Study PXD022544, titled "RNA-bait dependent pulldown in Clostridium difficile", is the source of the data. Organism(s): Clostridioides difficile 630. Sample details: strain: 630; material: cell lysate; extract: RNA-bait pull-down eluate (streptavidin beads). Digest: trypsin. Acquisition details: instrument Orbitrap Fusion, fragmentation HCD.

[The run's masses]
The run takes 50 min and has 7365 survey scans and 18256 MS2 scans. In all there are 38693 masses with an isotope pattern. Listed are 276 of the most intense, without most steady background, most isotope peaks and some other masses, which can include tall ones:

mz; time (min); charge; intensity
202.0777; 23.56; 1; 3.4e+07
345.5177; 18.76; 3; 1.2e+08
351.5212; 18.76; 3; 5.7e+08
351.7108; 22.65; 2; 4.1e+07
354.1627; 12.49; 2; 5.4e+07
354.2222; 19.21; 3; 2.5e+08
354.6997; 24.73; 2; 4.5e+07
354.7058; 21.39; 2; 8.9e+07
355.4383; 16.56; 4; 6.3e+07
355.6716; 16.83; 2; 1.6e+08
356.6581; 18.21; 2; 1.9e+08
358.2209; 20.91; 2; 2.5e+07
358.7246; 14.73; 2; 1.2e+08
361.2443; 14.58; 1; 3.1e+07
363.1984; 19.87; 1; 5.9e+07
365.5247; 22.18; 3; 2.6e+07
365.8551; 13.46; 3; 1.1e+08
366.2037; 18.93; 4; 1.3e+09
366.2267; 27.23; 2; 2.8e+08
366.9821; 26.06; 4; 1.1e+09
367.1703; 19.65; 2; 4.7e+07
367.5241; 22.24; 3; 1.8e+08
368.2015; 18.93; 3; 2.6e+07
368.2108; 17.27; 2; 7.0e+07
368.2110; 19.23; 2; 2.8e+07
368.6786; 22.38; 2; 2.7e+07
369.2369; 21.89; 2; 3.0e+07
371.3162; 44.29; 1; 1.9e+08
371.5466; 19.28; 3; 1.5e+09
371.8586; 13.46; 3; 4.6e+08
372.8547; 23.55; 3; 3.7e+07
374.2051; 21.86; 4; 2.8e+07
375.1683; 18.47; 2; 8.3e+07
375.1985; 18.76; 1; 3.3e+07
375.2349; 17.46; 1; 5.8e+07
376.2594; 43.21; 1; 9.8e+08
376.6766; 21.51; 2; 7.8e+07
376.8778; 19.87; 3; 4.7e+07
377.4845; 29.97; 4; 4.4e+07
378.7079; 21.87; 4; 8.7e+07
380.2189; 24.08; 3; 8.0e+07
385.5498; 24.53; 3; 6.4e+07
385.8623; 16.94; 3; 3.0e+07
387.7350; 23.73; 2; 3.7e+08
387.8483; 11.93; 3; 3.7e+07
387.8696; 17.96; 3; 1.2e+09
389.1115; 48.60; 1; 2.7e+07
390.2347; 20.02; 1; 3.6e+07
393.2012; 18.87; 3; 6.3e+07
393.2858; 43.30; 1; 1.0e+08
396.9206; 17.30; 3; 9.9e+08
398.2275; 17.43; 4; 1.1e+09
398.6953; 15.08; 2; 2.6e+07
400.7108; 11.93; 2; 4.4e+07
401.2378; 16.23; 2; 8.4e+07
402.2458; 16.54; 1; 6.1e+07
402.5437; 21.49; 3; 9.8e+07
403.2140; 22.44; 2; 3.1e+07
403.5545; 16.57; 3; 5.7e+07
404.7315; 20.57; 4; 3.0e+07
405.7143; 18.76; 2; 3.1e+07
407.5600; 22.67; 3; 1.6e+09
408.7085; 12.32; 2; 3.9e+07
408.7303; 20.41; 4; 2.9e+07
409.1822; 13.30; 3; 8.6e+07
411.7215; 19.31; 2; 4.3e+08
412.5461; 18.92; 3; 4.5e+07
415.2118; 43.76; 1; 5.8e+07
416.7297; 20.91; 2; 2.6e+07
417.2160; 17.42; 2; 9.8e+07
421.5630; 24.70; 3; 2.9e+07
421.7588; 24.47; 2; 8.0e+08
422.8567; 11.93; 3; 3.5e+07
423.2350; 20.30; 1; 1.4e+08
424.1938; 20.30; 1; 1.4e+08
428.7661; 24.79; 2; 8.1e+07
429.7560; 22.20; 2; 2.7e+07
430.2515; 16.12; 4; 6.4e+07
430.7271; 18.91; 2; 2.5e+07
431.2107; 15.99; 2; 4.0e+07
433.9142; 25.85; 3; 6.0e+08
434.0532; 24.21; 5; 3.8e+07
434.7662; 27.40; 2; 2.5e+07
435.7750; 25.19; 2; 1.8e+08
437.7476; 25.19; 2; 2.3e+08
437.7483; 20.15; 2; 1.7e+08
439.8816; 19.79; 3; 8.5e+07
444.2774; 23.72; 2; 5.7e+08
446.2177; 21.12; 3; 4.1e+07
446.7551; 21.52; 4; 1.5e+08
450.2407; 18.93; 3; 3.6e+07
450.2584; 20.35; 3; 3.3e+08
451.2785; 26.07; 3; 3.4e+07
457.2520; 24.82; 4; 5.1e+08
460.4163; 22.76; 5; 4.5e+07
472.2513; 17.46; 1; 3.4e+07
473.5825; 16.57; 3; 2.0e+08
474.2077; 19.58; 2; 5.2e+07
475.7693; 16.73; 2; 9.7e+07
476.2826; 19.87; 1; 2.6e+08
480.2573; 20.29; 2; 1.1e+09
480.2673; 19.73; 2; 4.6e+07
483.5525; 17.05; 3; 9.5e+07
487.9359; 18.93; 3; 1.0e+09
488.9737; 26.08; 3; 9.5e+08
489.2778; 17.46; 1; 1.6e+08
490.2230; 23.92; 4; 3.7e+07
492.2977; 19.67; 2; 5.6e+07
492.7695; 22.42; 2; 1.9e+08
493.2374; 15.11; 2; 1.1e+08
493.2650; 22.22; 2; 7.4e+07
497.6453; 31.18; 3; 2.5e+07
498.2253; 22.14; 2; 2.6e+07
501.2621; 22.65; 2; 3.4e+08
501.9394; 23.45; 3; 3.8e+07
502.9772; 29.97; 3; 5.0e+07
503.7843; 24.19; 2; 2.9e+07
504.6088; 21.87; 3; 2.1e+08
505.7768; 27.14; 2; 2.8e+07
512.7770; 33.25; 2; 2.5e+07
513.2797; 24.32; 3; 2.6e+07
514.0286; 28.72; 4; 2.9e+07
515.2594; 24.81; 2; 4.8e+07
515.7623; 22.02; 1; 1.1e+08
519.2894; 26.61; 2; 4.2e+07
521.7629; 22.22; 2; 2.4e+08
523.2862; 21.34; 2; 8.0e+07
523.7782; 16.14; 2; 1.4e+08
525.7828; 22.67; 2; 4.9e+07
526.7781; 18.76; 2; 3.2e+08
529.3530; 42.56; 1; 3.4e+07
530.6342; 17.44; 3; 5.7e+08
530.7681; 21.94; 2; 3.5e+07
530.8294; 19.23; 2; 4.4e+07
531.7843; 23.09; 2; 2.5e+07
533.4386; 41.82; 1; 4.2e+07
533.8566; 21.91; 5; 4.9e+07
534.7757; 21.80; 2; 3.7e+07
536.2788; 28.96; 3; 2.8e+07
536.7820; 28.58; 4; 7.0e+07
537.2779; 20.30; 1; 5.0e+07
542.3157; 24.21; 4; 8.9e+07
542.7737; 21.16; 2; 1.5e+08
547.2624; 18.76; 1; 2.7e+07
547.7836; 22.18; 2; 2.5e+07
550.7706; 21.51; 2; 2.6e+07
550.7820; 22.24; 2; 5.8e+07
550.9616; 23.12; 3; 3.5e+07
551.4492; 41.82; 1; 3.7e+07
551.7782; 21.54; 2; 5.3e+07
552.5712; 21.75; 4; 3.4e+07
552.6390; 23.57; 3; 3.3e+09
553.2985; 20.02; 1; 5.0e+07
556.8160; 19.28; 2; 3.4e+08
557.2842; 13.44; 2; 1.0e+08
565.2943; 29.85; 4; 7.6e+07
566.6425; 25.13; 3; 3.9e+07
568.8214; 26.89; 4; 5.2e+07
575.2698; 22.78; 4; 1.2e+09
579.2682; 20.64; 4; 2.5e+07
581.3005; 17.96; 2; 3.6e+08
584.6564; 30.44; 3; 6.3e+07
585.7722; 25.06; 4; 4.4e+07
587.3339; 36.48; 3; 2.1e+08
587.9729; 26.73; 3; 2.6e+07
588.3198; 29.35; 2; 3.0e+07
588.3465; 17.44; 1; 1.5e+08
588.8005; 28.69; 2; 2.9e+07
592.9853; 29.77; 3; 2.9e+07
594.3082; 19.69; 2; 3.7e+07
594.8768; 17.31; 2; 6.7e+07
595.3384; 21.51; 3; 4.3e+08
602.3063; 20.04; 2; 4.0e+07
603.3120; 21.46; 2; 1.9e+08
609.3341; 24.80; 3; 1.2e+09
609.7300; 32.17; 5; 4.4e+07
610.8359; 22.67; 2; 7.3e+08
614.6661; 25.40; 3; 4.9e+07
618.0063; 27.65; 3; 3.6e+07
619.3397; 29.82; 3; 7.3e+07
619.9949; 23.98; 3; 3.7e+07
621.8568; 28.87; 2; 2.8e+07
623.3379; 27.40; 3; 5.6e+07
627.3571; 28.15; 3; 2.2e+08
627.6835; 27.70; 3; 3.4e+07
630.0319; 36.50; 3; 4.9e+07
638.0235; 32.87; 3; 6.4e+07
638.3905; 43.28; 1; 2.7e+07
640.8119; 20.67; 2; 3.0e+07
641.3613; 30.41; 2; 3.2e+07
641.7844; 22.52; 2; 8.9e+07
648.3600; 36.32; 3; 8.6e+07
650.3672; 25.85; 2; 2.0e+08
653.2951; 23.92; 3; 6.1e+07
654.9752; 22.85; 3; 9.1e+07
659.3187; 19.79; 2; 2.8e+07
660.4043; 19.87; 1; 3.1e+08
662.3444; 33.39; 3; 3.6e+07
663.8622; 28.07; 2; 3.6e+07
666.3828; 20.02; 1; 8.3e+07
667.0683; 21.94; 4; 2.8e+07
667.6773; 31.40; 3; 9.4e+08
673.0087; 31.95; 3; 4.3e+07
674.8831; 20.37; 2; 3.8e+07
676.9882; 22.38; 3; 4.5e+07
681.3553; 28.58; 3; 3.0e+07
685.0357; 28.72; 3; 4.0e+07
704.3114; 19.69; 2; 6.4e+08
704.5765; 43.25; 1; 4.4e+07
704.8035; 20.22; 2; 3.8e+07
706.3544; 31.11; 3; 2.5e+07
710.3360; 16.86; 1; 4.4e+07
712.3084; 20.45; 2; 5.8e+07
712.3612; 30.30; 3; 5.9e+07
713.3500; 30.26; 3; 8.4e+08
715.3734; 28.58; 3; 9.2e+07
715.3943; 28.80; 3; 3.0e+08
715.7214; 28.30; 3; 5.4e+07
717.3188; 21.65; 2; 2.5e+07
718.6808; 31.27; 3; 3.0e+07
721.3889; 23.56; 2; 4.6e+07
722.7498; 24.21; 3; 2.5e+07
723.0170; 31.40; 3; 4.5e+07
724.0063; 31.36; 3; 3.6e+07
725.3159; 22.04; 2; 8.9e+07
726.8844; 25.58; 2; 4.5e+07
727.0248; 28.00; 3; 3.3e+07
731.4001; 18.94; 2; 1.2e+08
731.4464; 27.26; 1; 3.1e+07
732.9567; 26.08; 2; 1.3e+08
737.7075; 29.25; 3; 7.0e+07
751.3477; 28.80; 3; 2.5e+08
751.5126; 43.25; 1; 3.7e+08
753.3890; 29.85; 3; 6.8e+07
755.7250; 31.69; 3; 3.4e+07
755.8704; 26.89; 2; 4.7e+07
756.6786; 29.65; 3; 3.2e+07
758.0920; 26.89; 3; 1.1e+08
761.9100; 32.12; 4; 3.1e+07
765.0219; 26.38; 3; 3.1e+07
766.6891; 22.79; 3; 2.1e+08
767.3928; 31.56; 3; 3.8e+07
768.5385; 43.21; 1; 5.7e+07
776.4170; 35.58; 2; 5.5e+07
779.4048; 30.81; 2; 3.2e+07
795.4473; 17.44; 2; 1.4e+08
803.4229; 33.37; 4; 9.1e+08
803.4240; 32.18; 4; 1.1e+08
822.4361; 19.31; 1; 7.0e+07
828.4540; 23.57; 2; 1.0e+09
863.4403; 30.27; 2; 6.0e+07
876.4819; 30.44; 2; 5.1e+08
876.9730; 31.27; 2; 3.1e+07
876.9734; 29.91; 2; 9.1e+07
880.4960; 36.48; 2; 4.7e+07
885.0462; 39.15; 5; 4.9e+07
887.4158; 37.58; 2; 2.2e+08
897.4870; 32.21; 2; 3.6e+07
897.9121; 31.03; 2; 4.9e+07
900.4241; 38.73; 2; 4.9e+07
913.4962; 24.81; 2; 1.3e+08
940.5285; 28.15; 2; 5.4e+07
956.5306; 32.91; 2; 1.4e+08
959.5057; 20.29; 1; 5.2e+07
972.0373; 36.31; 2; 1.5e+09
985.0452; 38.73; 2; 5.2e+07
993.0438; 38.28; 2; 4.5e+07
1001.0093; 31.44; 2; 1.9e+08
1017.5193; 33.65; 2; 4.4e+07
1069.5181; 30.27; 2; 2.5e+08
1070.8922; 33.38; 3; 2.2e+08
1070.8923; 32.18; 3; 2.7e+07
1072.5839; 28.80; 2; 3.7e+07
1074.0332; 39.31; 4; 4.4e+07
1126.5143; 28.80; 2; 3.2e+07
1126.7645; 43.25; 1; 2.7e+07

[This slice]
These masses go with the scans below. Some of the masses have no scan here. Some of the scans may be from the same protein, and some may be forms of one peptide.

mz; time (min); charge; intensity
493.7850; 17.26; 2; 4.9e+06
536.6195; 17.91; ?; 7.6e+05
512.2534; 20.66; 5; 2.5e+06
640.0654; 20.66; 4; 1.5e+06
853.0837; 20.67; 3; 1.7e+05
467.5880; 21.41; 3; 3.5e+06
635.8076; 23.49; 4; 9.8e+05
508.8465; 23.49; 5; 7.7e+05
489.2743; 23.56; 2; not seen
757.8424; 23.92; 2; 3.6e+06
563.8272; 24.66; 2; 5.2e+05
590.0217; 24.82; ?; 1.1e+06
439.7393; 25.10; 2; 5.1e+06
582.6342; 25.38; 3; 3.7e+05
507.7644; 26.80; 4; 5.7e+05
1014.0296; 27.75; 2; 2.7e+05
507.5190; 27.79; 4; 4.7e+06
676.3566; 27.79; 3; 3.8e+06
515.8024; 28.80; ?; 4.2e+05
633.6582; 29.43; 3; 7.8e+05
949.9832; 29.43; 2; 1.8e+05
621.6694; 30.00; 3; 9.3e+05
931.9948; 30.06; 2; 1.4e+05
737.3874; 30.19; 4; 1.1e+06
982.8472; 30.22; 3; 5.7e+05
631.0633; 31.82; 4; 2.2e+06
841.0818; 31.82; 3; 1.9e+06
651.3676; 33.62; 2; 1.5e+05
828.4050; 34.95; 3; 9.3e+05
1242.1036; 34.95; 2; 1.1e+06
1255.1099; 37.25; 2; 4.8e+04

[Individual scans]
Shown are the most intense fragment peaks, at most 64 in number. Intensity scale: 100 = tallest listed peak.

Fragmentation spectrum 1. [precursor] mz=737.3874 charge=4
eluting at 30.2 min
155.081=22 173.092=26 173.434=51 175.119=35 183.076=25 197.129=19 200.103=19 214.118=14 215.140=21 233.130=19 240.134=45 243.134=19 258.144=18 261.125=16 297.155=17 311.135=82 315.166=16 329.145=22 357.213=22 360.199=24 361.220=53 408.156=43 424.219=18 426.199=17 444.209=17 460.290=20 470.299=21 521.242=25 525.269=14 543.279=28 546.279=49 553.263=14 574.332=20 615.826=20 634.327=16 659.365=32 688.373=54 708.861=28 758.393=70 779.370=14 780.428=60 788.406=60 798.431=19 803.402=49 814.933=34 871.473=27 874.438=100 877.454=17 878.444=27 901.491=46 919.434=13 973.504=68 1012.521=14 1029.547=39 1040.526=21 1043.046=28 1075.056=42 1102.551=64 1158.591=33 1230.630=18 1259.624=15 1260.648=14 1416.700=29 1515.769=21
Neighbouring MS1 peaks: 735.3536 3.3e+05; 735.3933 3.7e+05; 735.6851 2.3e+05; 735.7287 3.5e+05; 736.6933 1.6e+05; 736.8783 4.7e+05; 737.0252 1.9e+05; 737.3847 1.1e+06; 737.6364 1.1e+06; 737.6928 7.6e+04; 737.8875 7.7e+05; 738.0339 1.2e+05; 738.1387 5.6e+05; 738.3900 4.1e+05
Interpretation: EAQLEKVPYM(ox)LIVGEKEVADNNVSVR - very high, 99%
Protein: Threonine--tRNA ligase (thrS, Q189B8)
Ions assigned: y8 (874.438), b3-H2O (311.135), y14++ (758.393), y9 (973.504), y10 (1102.551), b7-H2O (780.428), y6 (688.373), y3 (361.220), y7 (803.402), int. EK-H2O (240.134), int. PYM(ox) (408.156), y19++ (1075.056), y1 (175.119), y15++ (814.933), y13 (1416.700), y19-CH4SO++ (1043.046), y13++ (708.861), y16++ (871.473), a2 (173.092), b2-H2O (183.076), int. PYM(ox)L (521.242), int. EKV (357.213), b3 (329.145), b9-H2O (1040.526), y14 (1515.769), int. LE-CO (215.140), int. LEKV (470.299), y4 (460.290), y5 (574.332), y11++ (615.826), int. LE (243.134), int. AQ (200.103), int. VP (197.129), b7 (798.431), int. PY-CO (233.130), int. EK (258.144), b4-H2O (424.219), y11 (1230.630), int. GEK-H2O (297.155), int. GEKE (444.209), int. PY (261.125), int. PYM(ox)LI (634.327), int. GEK (315.166), b5-H2O (553.263), int. NV (214.118)

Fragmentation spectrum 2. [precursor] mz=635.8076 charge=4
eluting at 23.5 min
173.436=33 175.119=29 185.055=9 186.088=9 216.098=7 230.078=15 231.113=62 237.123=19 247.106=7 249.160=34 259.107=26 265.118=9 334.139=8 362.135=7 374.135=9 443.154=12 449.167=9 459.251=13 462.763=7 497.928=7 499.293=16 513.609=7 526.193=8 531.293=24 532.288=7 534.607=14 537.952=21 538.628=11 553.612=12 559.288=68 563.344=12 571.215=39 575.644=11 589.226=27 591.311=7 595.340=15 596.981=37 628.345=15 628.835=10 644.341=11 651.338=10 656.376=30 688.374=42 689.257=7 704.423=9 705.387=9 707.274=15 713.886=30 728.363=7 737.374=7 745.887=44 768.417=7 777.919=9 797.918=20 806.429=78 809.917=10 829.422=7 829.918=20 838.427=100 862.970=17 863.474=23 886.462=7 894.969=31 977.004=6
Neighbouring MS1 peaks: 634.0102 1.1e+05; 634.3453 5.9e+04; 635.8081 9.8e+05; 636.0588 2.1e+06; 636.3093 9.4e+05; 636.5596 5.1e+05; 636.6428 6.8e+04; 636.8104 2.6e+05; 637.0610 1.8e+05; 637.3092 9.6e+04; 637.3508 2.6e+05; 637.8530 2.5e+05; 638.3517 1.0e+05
Interpretation: (pyro)-QFDNTYIGQDGEKHRPVM(ox)IHR - very high, 99%
Protein: Threonine--tRNA ligase (thrS, Q189B8)
Ions assigned: y14++ (838.427), y14-CH4SO++ (806.429), y14+++ (559.288), a2 (231.113), y12++ (745.887), y11++ (688.374), b5-H2O (571.215), y15+++ (596.981), y15++ (894.969), y11-CH4SO++ (656.376), y12-CH4SO++ (713.886), y1 (175.119), b5 (589.226), b2 (259.107), y8++ (531.293), y15-CH4SO++ isotope (863.474), y14-NH3++ (829.918), int. TY-CO (237.123), y15-CH4SO++ (862.970), y8-CH4SO++ (499.293), y9++ (595.340), int. DN (230.078), y11+++ (459.251), y9-CH4SO++ (563.344), y16+++ (651.338), y13++ (809.917), y6-CH4SO (704.423), int. GQ (186.088), y13-CH4SO++ (777.919), b3 (374.135), int. TY (265.118), y14-H2O++ (829.422), y6 (768.417), y12-NH3++ (737.374), int. TY-H2O (247.106), y15-NH3++ (886.462), int. NT (216.098), y7++ (462.763)

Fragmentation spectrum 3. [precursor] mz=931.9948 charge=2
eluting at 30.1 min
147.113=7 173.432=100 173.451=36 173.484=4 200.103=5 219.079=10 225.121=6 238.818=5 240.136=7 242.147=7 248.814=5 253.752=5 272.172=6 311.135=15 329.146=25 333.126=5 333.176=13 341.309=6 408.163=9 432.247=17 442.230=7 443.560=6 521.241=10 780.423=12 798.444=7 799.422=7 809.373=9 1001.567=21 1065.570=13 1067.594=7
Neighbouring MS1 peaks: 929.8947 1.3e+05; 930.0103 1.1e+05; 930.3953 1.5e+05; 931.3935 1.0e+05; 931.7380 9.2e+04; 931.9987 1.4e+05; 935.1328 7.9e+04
Interpretation: EAQLEKVPYM(ox)LIVGEK - high, 90%
Protein: Threonine--tRNA ligase (thrS, Q189B8)
Ions assigned: b3 (329.146), y9-CH4SO (1001.567), y4 (432.247), b3-H2O (311.135), y3 (333.176), y9 (1065.570), b7-H2O (780.423), int. PYM(ox)L (521.241), int. PYM(ox) (408.163), y1 (147.113), b4 (442.230), b7 (798.444)

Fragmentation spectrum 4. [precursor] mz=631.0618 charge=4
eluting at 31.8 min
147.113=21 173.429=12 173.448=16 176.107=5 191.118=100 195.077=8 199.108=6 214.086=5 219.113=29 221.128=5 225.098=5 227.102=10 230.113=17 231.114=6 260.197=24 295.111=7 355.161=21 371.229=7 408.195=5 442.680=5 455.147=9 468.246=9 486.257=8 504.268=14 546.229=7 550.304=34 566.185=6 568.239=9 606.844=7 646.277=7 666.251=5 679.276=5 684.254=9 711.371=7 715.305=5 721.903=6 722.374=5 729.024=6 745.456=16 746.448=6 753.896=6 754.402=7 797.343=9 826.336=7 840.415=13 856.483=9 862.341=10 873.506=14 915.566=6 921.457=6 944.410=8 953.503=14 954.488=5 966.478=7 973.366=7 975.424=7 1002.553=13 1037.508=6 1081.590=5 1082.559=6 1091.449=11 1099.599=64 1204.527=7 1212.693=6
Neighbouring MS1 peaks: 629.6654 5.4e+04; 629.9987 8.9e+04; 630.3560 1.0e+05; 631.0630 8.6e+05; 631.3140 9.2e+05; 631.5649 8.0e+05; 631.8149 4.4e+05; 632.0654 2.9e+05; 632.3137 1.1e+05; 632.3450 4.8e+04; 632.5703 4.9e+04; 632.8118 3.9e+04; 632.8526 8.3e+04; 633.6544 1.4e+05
Interpretation: AFTQDDSHIFM(ox)LPEQIKDEIK - very high, 99%
Protein: Threonine--tRNA ligase (thrS, Q189B8)
Ions assigned: a2 (191.118), y9 (1099.599), y9++ (550.304), b2 (219.113), y2 (260.197), int. PEQ (355.161), y1 (147.113), int. TQ (230.113), y6 (745.456), y4 (504.268), y7 (873.506), y8 (1002.553), int. PE (227.102), int. LPEQ (468.246), y7-NH3 (856.483), y4-H2O (486.257), y10++ (606.844), y3-H2O (371.229), int. FM(ox) (295.111), y12++ isotope (754.402), b5-NH3 (546.229), b11-H2O++ (646.277), int. PEQIKD (711.371), y10 (1212.693), y9-NH3 (1082.559), y12-CH4SO++ (721.903), int. PE-CO (199.108), y12++ (753.896), y17++ (1037.508), y9-H2O (1081.590), int. IFM(ox) (408.195), int. SH (225.098), b8-H2O++ (442.680)

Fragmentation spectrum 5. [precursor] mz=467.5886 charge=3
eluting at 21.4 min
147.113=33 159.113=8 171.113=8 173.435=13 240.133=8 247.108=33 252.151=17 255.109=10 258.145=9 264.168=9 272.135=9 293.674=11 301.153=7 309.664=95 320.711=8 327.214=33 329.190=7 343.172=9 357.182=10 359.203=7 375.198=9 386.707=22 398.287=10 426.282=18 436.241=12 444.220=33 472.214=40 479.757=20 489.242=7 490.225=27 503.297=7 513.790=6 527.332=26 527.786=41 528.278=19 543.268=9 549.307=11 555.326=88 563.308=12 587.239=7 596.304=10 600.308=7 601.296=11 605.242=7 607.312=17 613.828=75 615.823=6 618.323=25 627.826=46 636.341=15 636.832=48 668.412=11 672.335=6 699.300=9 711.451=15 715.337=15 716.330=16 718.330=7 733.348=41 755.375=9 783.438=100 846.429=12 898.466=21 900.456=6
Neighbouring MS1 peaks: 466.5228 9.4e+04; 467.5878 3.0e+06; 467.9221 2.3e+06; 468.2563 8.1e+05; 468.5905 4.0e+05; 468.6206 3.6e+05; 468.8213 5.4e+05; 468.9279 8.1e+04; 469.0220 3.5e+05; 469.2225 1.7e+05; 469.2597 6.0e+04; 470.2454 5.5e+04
Interpretation: GIRVELDDRAEK - very high, 99%
Protein: Threonine--tRNA ligase (thrS, Q189B8)
Ions assigned: b7 (783.438), y5++ (309.664), b5 (555.326), b11++ (627.826), b9++ (527.786), y6 (733.348), int. DRAE (472.214), y1 (147.113), b3 (327.214), a5 (527.332), y5 (618.323), b8 (898.466), b4 (426.282), y10-NH3++ (607.312), y4++ (252.151), y6-NH3 (716.330), y6-H2O (715.337), b10++ (563.308), y7 (846.429), y5-NH3 (601.296), b6 (668.412), a4 (398.287), y2-H2O (258.145), int. DRA (343.172), int. DR (272.135), b2 (171.113), y5-H2O (600.308), y5-NH3++ (301.153), y4 (503.297), y10++ (615.823)

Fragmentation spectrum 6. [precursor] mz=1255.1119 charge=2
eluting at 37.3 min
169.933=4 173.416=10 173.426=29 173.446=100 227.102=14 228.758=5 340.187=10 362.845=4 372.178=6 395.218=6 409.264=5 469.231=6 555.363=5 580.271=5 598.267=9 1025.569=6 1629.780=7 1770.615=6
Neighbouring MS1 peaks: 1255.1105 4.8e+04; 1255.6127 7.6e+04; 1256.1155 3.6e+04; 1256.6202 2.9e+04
Interpretation: (+26)-EALEELGLPYTINEGDGAFYGPK - low, 40%
Protein: Threonine--tRNA ligase (thrS, Q189B8), if the peptide is right
Ions assigned: b2 (227.102), b3 (340.187), b5 (598.267), b4 (469.231), b5-H2O (580.271)

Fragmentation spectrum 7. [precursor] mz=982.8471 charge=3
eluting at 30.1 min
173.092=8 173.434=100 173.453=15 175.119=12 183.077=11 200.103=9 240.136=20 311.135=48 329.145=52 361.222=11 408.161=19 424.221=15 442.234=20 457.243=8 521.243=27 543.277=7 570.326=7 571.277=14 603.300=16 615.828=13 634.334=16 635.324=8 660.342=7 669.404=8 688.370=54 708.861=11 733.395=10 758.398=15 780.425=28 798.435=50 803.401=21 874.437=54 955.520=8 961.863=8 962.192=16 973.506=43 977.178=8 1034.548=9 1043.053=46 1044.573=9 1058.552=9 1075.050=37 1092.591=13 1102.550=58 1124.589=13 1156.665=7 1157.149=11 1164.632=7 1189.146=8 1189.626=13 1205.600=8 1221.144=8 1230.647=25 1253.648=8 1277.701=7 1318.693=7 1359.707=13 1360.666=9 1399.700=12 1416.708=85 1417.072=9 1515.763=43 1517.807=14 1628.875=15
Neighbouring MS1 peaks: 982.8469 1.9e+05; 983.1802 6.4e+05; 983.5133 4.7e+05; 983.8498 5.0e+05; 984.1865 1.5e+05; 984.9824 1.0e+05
The same neutral mass as scan 1, in a different charge state and at about the same time. Recurring here: that scan's y10, y11, y11++, y13, y13++, y14, y14++ and y19++.
Interpretation: EAQLEKVPYM(ox)LIVGEKEVADNNVSVR - very high, 99%
Protein: Threonine--tRNA ligase (thrS, Q189B8)
Ions assigned: y13 (1416.708), y10 (1102.550), y8 (874.437), y6 (688.370), b3 (329.145), b7 (798.435), b3-H2O (311.135), y19-CH4SO++ (1043.053), y14 (1515.763), y9 (973.506), y19++ (1075.050), b7-H2O (780.425), int. PYM(ox)L (521.243), y11 (1230.647), y7 (803.401), b4 (442.234), int. PYM(ox) (408.161), b10++ (603.300), b4-H2O (424.221), y14++ (758.398), y15 (1628.875), b5 (571.277), y20-CH4SO++ (1092.591), y20++ (1124.589), y12 (1359.707), y11++ (615.828), y1 (175.119), y13-NH3 (1399.700), b2-H2O (183.077), y3 (361.222), y13++ (708.861), int. PYM(ox)LIV (733.395), b9 (1058.552), int. AQ (200.103), parent-NH3+++ (977.178), a2 (173.092), b10 (1205.600), a5 (543.277), b11 (1318.693)

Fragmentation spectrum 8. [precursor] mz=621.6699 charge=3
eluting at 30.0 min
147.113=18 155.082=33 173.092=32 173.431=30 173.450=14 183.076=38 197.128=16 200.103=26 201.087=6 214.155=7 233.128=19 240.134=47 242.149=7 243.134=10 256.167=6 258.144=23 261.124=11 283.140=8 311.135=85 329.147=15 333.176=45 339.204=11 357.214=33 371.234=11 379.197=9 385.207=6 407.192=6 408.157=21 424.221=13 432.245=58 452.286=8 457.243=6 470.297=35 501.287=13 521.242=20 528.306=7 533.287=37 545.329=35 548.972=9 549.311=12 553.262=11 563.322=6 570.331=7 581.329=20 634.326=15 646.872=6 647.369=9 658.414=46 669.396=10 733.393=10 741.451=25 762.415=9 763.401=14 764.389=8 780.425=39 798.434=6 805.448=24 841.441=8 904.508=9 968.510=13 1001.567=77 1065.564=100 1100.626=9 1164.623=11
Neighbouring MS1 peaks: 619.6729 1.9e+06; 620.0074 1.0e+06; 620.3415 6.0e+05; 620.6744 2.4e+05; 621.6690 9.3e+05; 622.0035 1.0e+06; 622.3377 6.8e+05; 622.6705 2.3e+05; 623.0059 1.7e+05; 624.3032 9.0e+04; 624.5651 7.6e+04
The same neutral mass as scan 3, at another charge and at about the same time. Recurring here: that scan's b3, b7, y1, y3, y4 and y9.
Interpretation: EAQLEKVPYM(ox)LIVGEK - very high, 99%
Protein: Threonine--tRNA ligase (thrS, Q189B8)
Ions assigned: y9 (1065.564), b3-H2O (311.135), y9-CH4SO (1001.567), y4 (432.245), y6 (658.414), y3 (333.176), b7-H2O (780.425), b2-H2O (183.076), y9++ (533.287), int. LEKV (470.297), y5 (545.329), int. EKV (357.214), a2 (173.092), int. AQ (200.103), y7-CH4SO (741.451), y7 (805.448), y2-H2O (258.144), int. PYM(ox) (408.157), int. PYM(ox)L (521.242), int. PY-CO (233.128), y1 (147.113), int. VP (197.128), b3 (329.147), int. PYM(ox)LI (634.326), y9-CH4SO++ (501.287), y8 (968.510), b4-H2O (424.221), int. EKV-H2O (339.204), y10 (1164.623), int. PY (261.124), b5-H2O (553.262), int. PYM(ox)LIV (733.393), int. LE (243.134), y11++ isotope (647.369), y8-CH4SO (904.508), y5-NH3 (528.306), int. QL-CO (214.155), int. QL (242.149), b7 (798.434), b2 (201.087), y11++ (646.872)

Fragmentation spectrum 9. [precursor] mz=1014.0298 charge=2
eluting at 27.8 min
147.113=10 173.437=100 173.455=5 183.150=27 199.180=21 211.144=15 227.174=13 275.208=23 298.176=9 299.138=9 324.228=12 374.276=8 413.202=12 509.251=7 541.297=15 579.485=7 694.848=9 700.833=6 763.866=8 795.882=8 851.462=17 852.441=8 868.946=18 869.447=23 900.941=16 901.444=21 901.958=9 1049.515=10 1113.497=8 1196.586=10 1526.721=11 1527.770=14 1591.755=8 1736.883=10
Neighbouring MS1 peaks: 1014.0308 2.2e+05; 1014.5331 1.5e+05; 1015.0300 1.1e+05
Interpretation: ILPISDKFM(ox)DYANEVKK - very high, 99%
Protein: Threonine--tRNA ligase (thrS, Q189B8)
Ions assigned: y2 (275.208), y15-CH4SO++ isotope (869.447), a2 (199.180), y15++ isotope (901.444), y15-CH4SO++ (868.946), y7 (851.462), y15++ (900.941), int. PISDK (541.297), b2 (227.174), b3 (324.228), int. PISD (413.202), y1 (147.113), y10-CH4SO (1196.586), y15-CH4SO (1736.883), int. PIS (298.176), y11++ (694.848), y13++ (795.882), y3 (374.276)

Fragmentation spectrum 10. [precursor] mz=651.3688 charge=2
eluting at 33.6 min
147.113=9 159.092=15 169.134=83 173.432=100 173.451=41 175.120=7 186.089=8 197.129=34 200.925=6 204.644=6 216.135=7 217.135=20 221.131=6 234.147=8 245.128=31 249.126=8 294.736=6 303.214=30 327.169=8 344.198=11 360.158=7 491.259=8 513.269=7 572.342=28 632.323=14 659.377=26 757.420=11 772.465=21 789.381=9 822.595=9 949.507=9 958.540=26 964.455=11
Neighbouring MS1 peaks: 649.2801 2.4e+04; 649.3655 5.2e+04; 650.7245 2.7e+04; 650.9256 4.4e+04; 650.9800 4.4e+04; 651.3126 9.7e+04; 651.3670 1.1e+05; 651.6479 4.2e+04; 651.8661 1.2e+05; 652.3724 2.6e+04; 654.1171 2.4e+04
Interpretation: FPVWLSPTQVK - very high, 99%
Protein: Threonine--tRNA ligase (thrS, Q189B8)
Ions assigned: b2 (245.128), y5 (572.342), y8 (958.540), y6 (659.377), y7 (772.465), a2 (217.135), W immonium (159.092), b3 (344.198), y1 (147.113), int. PTQ (327.169)

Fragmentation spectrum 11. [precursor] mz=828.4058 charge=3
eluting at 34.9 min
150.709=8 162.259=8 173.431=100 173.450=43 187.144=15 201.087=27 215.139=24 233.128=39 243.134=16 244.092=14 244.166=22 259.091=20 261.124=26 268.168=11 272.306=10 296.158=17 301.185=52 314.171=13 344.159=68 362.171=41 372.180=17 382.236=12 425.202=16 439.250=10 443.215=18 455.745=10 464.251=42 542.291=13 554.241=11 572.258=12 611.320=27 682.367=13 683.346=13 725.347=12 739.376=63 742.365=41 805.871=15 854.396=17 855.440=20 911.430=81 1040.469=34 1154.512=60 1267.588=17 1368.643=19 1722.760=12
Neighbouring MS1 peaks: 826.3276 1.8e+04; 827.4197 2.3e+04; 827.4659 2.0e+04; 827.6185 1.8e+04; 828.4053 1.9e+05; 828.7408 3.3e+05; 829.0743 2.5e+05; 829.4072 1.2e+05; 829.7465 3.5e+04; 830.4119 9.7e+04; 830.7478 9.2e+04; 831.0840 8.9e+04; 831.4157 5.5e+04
Interpretation: EALEELGLPYTINEGDGAFYGPK - very high, 99%
Protein: Threonine--tRNA ligase (thrS, Q189B8)
Ions assigned: y9 (911.430), int. PYT-H2O (344.159), y7 (739.376), y11 (1154.512), y3 (301.185), y4 (464.251), b7 (742.365), int. PYT (362.171), int. PY-CO (233.128), y10 (1040.469), b2 (201.087), y5 (611.320), int. PY (261.124), int. TI (215.139), y2 (244.166), b8 (855.440), int. EE (259.091), y13 (1368.643), b4 (443.215), b3-H2O (296.158), y8 (854.396), y12 (1267.588), b4-H2O (425.202), int. LE (243.134), y15-H2O++ (805.871), int. TI-CO (187.144), int. NE (244.092), b3 (314.171), y6 (682.367), b5 (572.258), b5-H2O (554.241), int. GLP (268.168)

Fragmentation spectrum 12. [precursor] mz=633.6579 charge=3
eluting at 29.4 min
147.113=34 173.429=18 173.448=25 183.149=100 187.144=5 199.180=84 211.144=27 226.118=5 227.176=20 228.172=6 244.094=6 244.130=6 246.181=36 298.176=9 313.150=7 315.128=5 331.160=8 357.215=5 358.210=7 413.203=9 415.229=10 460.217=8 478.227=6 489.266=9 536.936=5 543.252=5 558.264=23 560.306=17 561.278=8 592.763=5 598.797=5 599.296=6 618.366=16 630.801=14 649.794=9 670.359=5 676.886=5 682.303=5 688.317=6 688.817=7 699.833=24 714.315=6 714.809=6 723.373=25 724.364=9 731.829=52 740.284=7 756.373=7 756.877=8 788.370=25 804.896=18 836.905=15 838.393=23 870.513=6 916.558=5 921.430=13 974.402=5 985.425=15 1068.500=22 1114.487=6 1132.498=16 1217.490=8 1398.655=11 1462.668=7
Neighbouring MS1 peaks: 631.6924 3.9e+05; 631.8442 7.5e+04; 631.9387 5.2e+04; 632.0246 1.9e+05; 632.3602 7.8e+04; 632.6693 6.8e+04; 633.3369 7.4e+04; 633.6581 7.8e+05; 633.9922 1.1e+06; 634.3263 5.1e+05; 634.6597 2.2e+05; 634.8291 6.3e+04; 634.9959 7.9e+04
Relative to scan 9, the neutral mass is about 128.09 Da lighter. Shared peaks include that scan's b2 and y1. Shifted by that mass, divided by the ion's charge: that scan's y3 to 246.181 (y2 here), y7 to 723.373 (y6 here), y11++ to 630.801 (y10++ here), y13++ to 731.829 (y12++ here), y15++ to 836.905 (y14++ here).
Interpretation: ILPISDKFM(ox)DYANEVK - very high, 99%
Protein: Threonine--tRNA ligase (thrS, Q189B8)
Ions assigned: int. LP-CO (183.149), a2 (199.180), y12++ (731.829), y2 (246.181), y1 (147.113), int. LP (211.144), y13++ (788.370), y6 (723.373), y12-CH4SO++ (699.833), y14+++ (558.264), y7 (838.393), y9-CH4SO (1068.500), b2 (227.176), y14-CH4SO++ (804.896), y5 (560.306), y9 (1132.498), y14++ (836.905), y8 (985.425), y10++ (630.801), y8-CH4SO (921.430), y12-CH4SO (1398.655), int. PIS (298.176), y4 (489.266), int. PISD (413.203), y13-CH4SO++ isotope (756.877), int. SDK (331.160), y13-CH4SO++ (756.373), int. SDK-H2O (313.150), y12 (1462.668), y11++ isotope (688.817), int. DK (244.130), int. SDKF (478.227), y9-H2O (1114.487), y10-CH4SO++ isotope (599.296), y11++ (688.317), int. NE (244.094), y2-H2O (228.172), y10-CH4SO++ (598.797), int. ANE (315.128), y3-H2O (357.215)

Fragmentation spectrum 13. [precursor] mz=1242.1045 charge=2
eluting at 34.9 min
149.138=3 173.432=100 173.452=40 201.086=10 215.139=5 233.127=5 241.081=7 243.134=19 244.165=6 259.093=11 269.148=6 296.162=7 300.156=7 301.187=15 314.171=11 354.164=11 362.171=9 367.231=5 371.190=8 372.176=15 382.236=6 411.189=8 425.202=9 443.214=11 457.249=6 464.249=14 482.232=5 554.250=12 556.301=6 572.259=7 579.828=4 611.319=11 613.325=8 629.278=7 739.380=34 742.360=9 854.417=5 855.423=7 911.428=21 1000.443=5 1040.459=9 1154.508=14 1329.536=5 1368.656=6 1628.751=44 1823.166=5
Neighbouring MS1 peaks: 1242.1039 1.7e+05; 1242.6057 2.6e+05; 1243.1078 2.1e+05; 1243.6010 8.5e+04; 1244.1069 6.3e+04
Same neutral mass as scan 11, at another charge and at about the same time. Shared peaks include that scan's y3, y4, y5, y7, y9, y10, y11 and y13.
Interpretation: EALEELGLPYTINEGDGAFYGPK - very high, 99%
Protein: Threonine--tRNA ligase (thrS, Q189B8)
Ions assigned: y15 (1628.751), y7 (739.380), y9 (911.428), int. LE (243.134), y3 (301.187), int. LEE (372.176), y11 (1154.508), y4 (464.249), b5-H2O (554.250), y5 (611.319), b4 (443.214), b3 (314.171), int. LEE-H2O (354.164), int. EE (259.093), b2 (201.086), b4-H2O (425.202), y10 (1040.459), b7 (742.360), int. PYT (362.171), b3-H2O (296.162), int. EE-H2O (241.081), b5 (572.259), int. ELG (300.156), y13 (1368.656), y2 (244.165), int. TI (215.139), y8 (854.417)

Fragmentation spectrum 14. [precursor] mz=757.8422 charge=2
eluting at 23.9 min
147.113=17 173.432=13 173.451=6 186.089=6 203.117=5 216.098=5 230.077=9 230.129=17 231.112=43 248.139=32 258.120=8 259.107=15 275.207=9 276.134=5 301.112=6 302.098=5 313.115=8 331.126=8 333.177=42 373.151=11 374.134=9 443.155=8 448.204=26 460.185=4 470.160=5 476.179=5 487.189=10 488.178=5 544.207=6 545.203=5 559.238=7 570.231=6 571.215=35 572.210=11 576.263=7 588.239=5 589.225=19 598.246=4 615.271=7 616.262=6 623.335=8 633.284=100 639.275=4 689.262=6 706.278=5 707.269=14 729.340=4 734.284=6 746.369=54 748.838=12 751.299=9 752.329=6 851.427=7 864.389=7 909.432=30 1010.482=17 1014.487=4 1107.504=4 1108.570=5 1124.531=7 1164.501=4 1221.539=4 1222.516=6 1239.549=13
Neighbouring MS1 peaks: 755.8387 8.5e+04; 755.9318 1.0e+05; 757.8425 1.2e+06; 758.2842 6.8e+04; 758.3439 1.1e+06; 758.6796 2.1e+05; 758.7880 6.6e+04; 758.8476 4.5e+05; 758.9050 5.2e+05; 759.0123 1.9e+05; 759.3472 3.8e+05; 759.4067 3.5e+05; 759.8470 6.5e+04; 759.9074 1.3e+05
Interpretation: QFDNTYIGQDGEK - very high, 99%
Protein: Threonine--tRNA ligase (thrS, Q189B8)
Ions assigned: y6 (633.284), y7 (746.369), y3 (333.177), a2 (248.139), y8 (909.432), y4 (448.204), b5-NH3 (589.225), y9 (1010.482), y1 (147.113), b2-NH3 (259.107), parent-H2O++ (748.838), b3-H2O (373.151), b4-H2O (487.189), b3-NH3 (374.134), b6-H2O (751.299), int. DN (230.077), int. DNT-H2O (313.115), int. DNT (331.126), y5 (576.263), y6-H2O (615.271), y10 (1124.531), y5-NH3 (559.238), b7-H2O (864.389), int. GQ (186.089), y6-NH3 (616.262), int. GQD (301.112), int. NT (216.098), b4-NH3 (488.178), int. DGE (302.098), b2 (276.134), b5-H2O (588.239), b10-H2O (1164.501), y10-NH3 (1107.504), y7-NH3 (729.340)

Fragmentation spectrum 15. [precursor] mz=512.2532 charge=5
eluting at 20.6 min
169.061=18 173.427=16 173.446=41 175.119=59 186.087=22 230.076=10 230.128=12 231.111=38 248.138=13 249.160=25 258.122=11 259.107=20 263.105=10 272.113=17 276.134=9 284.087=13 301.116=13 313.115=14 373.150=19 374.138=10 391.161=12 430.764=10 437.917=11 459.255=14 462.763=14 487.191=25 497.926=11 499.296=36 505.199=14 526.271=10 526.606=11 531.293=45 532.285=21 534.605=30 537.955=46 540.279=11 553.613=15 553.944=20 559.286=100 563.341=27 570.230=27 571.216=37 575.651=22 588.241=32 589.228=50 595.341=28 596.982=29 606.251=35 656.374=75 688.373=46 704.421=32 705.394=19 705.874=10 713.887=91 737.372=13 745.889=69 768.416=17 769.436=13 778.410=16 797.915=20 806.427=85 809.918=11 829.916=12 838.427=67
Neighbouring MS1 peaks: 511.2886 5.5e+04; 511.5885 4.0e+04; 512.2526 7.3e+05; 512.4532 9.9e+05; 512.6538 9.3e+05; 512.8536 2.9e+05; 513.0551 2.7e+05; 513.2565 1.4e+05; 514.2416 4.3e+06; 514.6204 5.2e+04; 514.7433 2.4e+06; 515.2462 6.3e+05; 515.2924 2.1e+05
Compared with scan 2, this peptide measures about 17.03 Da heavier. Recurring here: scan 2's y9++, y11++, y11+++, y12++, y13++, y14++, y14+++ and y15+++. Moved by the same mass: that scan's b2 to 276.134, b3 to 391.161, b5 to 606.251.
Interpretation: QFDNTYIGQDGEKHRPVM(ox)IHR - very high, 99%
Protein: Threonine--tRNA ligase (thrS, Q189B8)
Ions assigned: y14+++ (559.286), y12-CH4SO++ (713.887), y14-CH4SO++ (806.427), y11-CH4SO++ (656.374), y12++ (745.889), y14++ (838.427), y1 (175.119), b5-NH3 (589.228), y11++ (688.373), y8++ (531.293), y8-CH4SO++ (499.296), b5 (606.251), b5-H2O (588.241), y6-CH4SO (704.421), y15+++ (596.982), y9++ (595.341), y9-CH4SO++ (563.341), b4-H2O (487.191), int. GQ (186.087), b2-NH3 (259.107), b3-H2O (373.150), y6 (768.416), y11+++ (459.255), y7++ (462.763), b4 (505.199), y12-NH3++ (737.372), int. GQD (301.116), a2 (248.138), y14-NH3++ (829.916), b3 (391.161), y13+++ (540.279), b2-H2O (258.122), y13++ (809.918), int. DN (230.076), b3-NH3 (374.138), y7-CH4SO++ (430.764), b2 (276.134)

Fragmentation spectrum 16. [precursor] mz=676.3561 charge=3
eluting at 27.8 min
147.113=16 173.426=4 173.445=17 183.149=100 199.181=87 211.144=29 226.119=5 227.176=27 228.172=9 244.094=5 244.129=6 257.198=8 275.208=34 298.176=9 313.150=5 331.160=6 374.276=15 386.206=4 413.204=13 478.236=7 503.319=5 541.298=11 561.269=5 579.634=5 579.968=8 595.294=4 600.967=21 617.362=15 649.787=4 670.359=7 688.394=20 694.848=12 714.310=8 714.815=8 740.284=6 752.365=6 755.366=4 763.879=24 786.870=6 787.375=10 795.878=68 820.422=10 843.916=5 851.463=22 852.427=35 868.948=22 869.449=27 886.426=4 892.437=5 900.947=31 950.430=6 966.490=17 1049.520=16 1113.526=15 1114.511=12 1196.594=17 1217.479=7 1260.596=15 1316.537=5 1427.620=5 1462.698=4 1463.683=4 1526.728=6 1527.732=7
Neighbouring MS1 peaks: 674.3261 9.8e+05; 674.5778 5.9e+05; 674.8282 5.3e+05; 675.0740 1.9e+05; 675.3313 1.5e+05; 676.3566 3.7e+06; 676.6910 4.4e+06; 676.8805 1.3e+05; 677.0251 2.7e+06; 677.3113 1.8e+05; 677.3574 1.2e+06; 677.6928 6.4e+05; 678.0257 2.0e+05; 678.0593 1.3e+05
The same neutral mass as scan 9, at another charge and at about the same time. Recurring here: that scan's b2, y1, y2, y3, y7, y11++, y13++ and y15++.
Interpretation: ILPISDKFM(ox)DYANEVKK - very high, 99%
Protein: Threonine--tRNA ligase (thrS, Q189B8)
Ions assigned: int. LP-CO (183.149), a2 (199.181), y13++ (795.878), y14++ (852.427), y2 (275.208), y15++ (900.947), int. LP (211.144), b2 (227.176), y15-CH4SO++ isotope (869.449), y13-CH4SO++ (763.879), y7 (851.463), y15-CH4SO++ (868.948), y15+++ (600.967), y6 (688.394), y8 (966.490), y10-CH4SO (1196.594), y1 (147.113), y9-CH4SO (1049.520), y9 (1113.526), y3 (374.276), y10 (1260.596), y5 (617.362), int. PISD (413.204), y11++ (694.848), int. PISDK (541.298), y14-CH4SO++ (820.422), y13-H2O++ isotope (787.375), int. VK (228.172), int. PIS (298.176), y2-H2O (257.198), int. SDK (331.160), y13-H2O++ (786.870), y12++ (752.365), int. DK (244.129), y15-NH3++ (892.437), int. NE (244.094), int. SDK-H2O (313.150), y4 (503.319)

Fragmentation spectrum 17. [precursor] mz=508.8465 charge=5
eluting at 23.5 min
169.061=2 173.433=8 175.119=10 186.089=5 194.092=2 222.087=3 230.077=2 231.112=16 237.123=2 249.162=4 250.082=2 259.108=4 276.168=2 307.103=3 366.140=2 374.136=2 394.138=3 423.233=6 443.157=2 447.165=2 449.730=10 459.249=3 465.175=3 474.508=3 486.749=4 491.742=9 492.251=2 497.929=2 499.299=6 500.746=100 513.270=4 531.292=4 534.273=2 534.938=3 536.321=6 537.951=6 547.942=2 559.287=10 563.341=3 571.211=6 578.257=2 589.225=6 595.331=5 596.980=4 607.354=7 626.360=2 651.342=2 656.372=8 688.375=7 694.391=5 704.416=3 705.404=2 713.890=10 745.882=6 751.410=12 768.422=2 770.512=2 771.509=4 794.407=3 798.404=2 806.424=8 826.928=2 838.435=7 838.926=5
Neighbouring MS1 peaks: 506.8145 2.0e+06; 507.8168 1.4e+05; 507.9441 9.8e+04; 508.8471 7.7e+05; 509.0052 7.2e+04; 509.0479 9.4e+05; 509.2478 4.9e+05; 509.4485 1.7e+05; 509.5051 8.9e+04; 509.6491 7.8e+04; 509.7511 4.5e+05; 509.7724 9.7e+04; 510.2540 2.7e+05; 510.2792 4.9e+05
The same neutral mass as scan 2, in a different charge state and at about the same time. Shared peaks include scan 2's y9++, y11++, y11+++, y12++, y14++, y14+++, y15+++ and y16+++.
Interpretation: (pyro)-QFDNTYIGQDGEKHRPVM(ox)IHR - very high, 99%
Protein: Threonine--tRNA ligase (thrS, Q189B8)
Ions assigned: a2 (231.112), y1 (175.119), y14+++ (559.287), y12-CH4SO++ (713.890), y14-CH4SO++ (806.424), y11-CH4SO++ (656.372), y14++ (838.435), y11++ (688.375), b5 (589.225), y12++ (745.882), b5-H2O (571.211), y9++ (595.331), y8++ (531.292), y15+++ (596.980), b2 (259.108), y9-CH4SO++ (563.341), y6-CH4SO (704.416), y11+++ (459.249), y16+++ (651.342), b3 (374.136), y6 (768.422)

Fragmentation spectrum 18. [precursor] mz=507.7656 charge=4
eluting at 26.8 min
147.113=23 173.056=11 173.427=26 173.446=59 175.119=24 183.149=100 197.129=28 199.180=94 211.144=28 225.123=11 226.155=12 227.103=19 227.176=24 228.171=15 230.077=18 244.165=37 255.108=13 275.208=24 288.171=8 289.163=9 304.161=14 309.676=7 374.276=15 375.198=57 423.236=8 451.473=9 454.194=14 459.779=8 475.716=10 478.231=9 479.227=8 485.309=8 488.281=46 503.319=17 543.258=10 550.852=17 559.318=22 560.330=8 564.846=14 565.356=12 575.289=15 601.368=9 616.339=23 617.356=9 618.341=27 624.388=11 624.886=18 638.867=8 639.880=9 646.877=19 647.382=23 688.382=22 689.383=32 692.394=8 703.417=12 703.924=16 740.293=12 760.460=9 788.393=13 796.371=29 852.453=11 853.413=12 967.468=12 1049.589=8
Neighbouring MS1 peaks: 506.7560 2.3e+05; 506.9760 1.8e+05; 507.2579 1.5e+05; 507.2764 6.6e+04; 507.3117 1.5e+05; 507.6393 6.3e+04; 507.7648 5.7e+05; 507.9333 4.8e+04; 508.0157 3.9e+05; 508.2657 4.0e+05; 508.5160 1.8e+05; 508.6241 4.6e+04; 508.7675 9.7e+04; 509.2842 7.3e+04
Against scan 16, this peptide measures about 0.99 Da heavier. The peaks in common include scan 16's b2, y1, y2, y3 and y4. Moved by the same mass, divided by the ion's charge: scan 16's y5 to 618.341, y6 to 689.383, y7 to 852.453, y8 to 967.468, y13++ to 796.371.
Interpretation: ILPISDKFM(ox)DYAN(deam)EVKK - very high, 98%
Protein: Threonine--tRNA ligase (thrS, Q189B8)
Ions assigned: a2 (199.180), y6 (689.383), y13++ (796.371), y5 (618.341), b2 (227.176), y2 (275.208), y1 (147.113), y4 (503.319), y3 (374.276), y8 (967.468), y7 (852.453), int. SDKF (478.231), y4-H2O (485.309), y5++ (309.676)

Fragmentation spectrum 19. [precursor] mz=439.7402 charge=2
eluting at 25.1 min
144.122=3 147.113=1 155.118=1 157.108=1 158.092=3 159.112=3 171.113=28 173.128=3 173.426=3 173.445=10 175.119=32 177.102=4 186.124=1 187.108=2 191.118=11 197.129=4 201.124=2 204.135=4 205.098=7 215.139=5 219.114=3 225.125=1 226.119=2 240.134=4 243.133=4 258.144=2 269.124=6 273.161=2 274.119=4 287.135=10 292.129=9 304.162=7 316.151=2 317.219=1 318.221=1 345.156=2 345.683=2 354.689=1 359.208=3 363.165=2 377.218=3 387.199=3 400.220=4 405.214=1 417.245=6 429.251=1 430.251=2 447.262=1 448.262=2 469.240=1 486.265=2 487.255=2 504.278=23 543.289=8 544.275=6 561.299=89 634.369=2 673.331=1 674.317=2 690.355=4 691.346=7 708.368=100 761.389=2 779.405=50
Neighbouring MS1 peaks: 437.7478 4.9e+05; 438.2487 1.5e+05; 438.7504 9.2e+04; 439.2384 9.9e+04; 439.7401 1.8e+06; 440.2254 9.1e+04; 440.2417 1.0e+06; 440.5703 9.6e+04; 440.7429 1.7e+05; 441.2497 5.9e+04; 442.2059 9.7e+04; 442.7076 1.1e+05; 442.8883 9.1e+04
Interpretation: VAFGSIER - very high, 99%
Protein: Threonine--tRNA ligase (thrS, Q189B8)
Ions assigned: y6 (708.368), y5 (561.299), y7 (779.405), y1 (175.119), b2 (171.113), y4 (504.278), int. AF-CO (191.118), y2-NH3 (287.135), int. FGS (292.129), y5-H2O (543.289), int. FG (205.098), y6-NH3 (691.346), y2 (304.162), y3 (417.245), y5-NH3 (544.275), int. IE-CO (215.139), y3-NH3 (400.220), int. FG-CO (177.102), int. FGS-H2O (274.119), y6-H2O (690.355), int. GSI-H2O (240.134), int. IE (243.133), y1-NH3 (158.092), int. AF (219.114), int. SI-CO (173.128), y7-H2O (761.389), int. SI (201.124), int. AFGS (363.165), y6-H2O++ (345.683), y4-NH3 (487.255), int. GSI (258.144), y4-H2O (486.265), y6++ (354.689), int. FGSI (405.214), y1-H2O (157.108), int. IE-H2O (225.125)

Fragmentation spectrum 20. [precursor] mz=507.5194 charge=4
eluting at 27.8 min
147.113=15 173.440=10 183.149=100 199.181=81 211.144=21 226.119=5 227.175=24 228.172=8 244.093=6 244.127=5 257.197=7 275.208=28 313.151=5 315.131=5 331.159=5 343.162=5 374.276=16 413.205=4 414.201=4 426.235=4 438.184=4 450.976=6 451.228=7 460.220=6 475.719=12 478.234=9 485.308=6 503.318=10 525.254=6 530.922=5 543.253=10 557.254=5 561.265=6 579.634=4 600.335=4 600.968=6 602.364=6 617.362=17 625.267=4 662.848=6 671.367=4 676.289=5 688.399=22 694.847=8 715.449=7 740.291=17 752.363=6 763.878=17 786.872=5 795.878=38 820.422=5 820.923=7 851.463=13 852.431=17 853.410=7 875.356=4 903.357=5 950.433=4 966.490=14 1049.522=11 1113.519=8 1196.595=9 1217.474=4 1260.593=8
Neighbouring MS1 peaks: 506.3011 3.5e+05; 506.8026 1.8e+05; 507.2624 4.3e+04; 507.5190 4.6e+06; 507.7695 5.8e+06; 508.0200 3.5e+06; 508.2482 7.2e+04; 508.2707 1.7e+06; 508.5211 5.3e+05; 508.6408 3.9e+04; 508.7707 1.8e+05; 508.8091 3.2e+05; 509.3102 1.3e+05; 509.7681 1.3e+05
Same neutral mass as scan 16, in a different charge state and at about the same time. The peaks in common include scan 16's y7, y8, y9, y10, y11++, y12++, y13++ and y15+++.
Interpretation: ILPISDKFM(ox)DYANEVKK - very high, 99%
Protein: Threonine--tRNA ligase (thrS, Q189B8)
Ions assigned: int. LP-CO (183.149), a2 (199.181), y13++ (795.878), y2 (275.208), b2 (227.175), y6 (688.399), int. LP (211.144), y13-CH4SO++ (763.878), y5 (617.362), y3 (374.276), y1 (147.113), y8 (966.490), y7 (851.463), y9-CH4SO (1049.522), y4 (503.318), y10-CH4SO (1196.595), y11++ (694.847), y9 (1113.519), y10 (1260.593), int. VK (228.172), y2-H2O (257.197), y15++++ isotope (451.228), y4-H2O (485.308), int. NE (244.093), y15+++ (600.968), y12++ (752.363), y15++++ (450.976), y11-CH4SO++ (662.848), y13-H2O++ (786.872), int. ANE (315.131), y13+++ (530.922), int. SDK (331.159), int. SDK-H2O (313.151), int. DK (244.127), int. NEV (343.162), y5-NH3 (600.335), y7++ (426.235), y6-NH3 (671.367), int. ANEV (414.201), int. PISD (413.205)

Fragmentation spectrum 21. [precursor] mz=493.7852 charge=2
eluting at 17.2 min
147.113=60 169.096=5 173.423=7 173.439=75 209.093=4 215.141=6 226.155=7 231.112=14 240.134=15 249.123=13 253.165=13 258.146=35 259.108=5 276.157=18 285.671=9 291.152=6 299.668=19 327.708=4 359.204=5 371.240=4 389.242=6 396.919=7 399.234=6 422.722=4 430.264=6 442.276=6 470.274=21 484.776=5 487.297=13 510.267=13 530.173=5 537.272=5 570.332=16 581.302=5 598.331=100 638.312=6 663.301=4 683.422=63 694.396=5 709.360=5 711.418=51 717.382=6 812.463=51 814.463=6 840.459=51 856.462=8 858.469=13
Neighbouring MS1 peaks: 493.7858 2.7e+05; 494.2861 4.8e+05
Interpretation: IREAQLEK - very high, 99%
Protein: Threonine--tRNA ligase (thrS, Q189B8)
Ions assigned: b5 (598.331), a6 (683.422), y1 (147.113), b7 (840.459), b6 (711.418), a7 (812.463), y2-H2O (258.146), b4 (470.274), b5++ (299.668), y2 (276.157), y5-H2O (570.332), b2-NH3 (253.165), y5-H2O++ (285.671), y7-NH3 (856.462), y3 (389.242), y6 (717.382), b5-NH3++ (291.152), b3 (399.234), a4 (442.276), parent-H2O++ (484.776), b6-NH3 (694.396), b5-NH3 (581.302), a3 (371.240)

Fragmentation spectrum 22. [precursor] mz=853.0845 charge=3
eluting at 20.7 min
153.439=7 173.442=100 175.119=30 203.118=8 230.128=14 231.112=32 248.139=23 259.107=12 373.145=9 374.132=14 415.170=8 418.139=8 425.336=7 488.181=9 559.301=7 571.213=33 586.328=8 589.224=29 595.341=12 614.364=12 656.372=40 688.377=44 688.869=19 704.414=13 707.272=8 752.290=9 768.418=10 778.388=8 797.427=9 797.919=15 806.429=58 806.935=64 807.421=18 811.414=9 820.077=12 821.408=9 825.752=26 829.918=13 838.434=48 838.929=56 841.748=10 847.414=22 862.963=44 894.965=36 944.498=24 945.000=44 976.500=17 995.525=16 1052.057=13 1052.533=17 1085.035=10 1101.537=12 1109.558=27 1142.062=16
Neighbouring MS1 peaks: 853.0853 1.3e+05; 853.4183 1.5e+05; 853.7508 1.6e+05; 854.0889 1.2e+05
The same neutral mass as scan 15, in a different charge state and at about the same time. The peaks in common include that scan's y1, y6, y9++, y11++ and y14++.
Interpretation: QFDNTYIGQDGEKHRPVM(ox)IHR - high, 90%
Protein: Threonine--tRNA ligase (thrS, Q189B8)
Ions assigned: y14-CH4SO++ isotope (806.935), y14-CH4SO++ (806.429), y14++ isotope (838.929), y14++ (838.434), y11++ (688.377), y16-CH4SO++ isotope (945.000), y11-CH4SO++ (656.372), y15++ (894.965), y1 (175.119), b5-NH3 (589.224), y16-CH4SO++ (944.498), a2 (248.139), parent-NH3+++ (847.414), y16++ (976.500), b3-NH3 (374.132), y14-NH3++ (829.918), b2-NH3 (259.107), y9++ (595.341), y6 (768.418), b4-NH3 (488.181), b6-NH3 (752.290)

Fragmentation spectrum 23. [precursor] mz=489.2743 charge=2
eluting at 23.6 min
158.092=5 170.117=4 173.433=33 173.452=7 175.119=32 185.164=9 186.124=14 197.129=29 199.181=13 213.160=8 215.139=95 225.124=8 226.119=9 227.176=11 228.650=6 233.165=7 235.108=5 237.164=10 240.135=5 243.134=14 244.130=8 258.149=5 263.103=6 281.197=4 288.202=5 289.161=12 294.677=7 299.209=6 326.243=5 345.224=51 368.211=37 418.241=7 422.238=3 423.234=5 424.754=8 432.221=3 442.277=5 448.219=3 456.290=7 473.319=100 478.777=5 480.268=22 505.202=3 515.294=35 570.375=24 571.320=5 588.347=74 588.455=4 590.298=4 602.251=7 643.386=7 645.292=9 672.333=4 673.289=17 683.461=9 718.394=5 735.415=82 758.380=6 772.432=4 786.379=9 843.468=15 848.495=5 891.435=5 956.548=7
Interpretation: ELFDKGIR - very high, 99%
Protein: Threonine--tRNA ligase (thrS, Q189B8)
Ions assigned: y4 (473.319), a2 (215.139), y6 (735.415), y5 (588.347), y3 (345.224), y6++ (368.211), y1 (175.119), parent-H2O++ (480.268), b2 (243.134), int. KG (186.124), y4++ (237.164), int. DK (244.130), y7++ (424.754), b2-H2O (225.124), y4-NH3 (456.290), y5++ (294.677), y4-NH3++ (228.650), int. FD (263.103), int. KGI (299.209), y6-NH3 (718.394), y5-NH3 (571.320), y1-NH3 (158.092), y2 (288.202), y7 (848.495), int. FD-CO (235.108), b6-H2O (672.333), int. FDKG (448.219)

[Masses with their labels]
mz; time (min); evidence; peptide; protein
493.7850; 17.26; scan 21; IREAQLEK; thrS
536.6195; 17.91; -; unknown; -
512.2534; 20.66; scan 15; QFDNTYIGQDGEKHRPVM(ox)IHR; thrS
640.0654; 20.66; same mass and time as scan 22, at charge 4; QFDNTYIGQDGEKHRPVM(ox)IHR; thrS
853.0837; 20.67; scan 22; QFDNTYIGQDGEKHRPVM(ox)IHR; thrS
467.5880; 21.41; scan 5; GIRVELDDRAEK; thrS
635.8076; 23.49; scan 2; (pyro)-QFDNTYIGQDGEKHRPVM(ox)IHR; thrS
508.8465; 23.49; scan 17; (pyro)-QFDNTYIGQDGEKHRPVM(ox)IHR; thrS
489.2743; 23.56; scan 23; ELFDKGIR; thrS
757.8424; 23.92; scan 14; QFDNTYIGQDGEK; thrS
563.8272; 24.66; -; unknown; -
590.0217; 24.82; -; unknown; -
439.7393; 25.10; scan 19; VAFGSIER; thrS
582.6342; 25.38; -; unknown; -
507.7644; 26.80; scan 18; ILPISDKFM(ox)DYAN(deam)EVKK; thrS
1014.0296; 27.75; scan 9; ILPISDKFM(ox)DYANEVKK; thrS
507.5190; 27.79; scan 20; ILPISDKFM(ox)DYANEVKK; thrS
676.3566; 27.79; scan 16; ILPISDKFM(ox)DYANEVKK; thrS
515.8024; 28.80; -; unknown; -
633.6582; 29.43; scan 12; ILPISDKFM(ox)DYANEVK; thrS
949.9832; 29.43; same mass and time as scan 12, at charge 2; ILPISDKFM(ox)DYANEVK; thrS
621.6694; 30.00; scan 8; EAQLEKVPYM(ox)LIVGEK; thrS
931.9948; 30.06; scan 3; EAQLEKVPYM(ox)LIVGEK; thrS
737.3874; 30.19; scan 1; EAQLEKVPYM(ox)LIVGEKEVADNNVSVR; thrS
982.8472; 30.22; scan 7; EAQLEKVPYM(ox)LIVGEKEVADNNVSVR; thrS
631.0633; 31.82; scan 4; AFTQDDSHIFM(ox)LPEQIKDEIK; thrS
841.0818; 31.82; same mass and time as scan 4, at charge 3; AFTQDDSHIFM(ox)LPEQIKDEIK; thrS
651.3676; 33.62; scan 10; FPVWLSPTQVK; thrS
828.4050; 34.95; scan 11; EALEELGLPYTINEGDGAFYGPK; thrS
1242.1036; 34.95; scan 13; EALEELGLPYTINEGDGAFYGPK; thrS
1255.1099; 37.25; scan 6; (+26)-EALEELGLPYTINEGDGAFYGPK (only a guess); thrS, if the peptide is right

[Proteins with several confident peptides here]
- Scans 1, 2, 3, 4, 5, 7, 8, 9, 10, 11, 12, 13, 14, 15, 16, 17, 18, 19, 20, 21, 22 and 23: 13 peptides of Threonine--tRNA ligase (thrS, Q189B8). These scans cover residues 377-397, 441-463, 490-518, 531-575 and 580-607 of its 639 residues. Scan 6 may belong here too.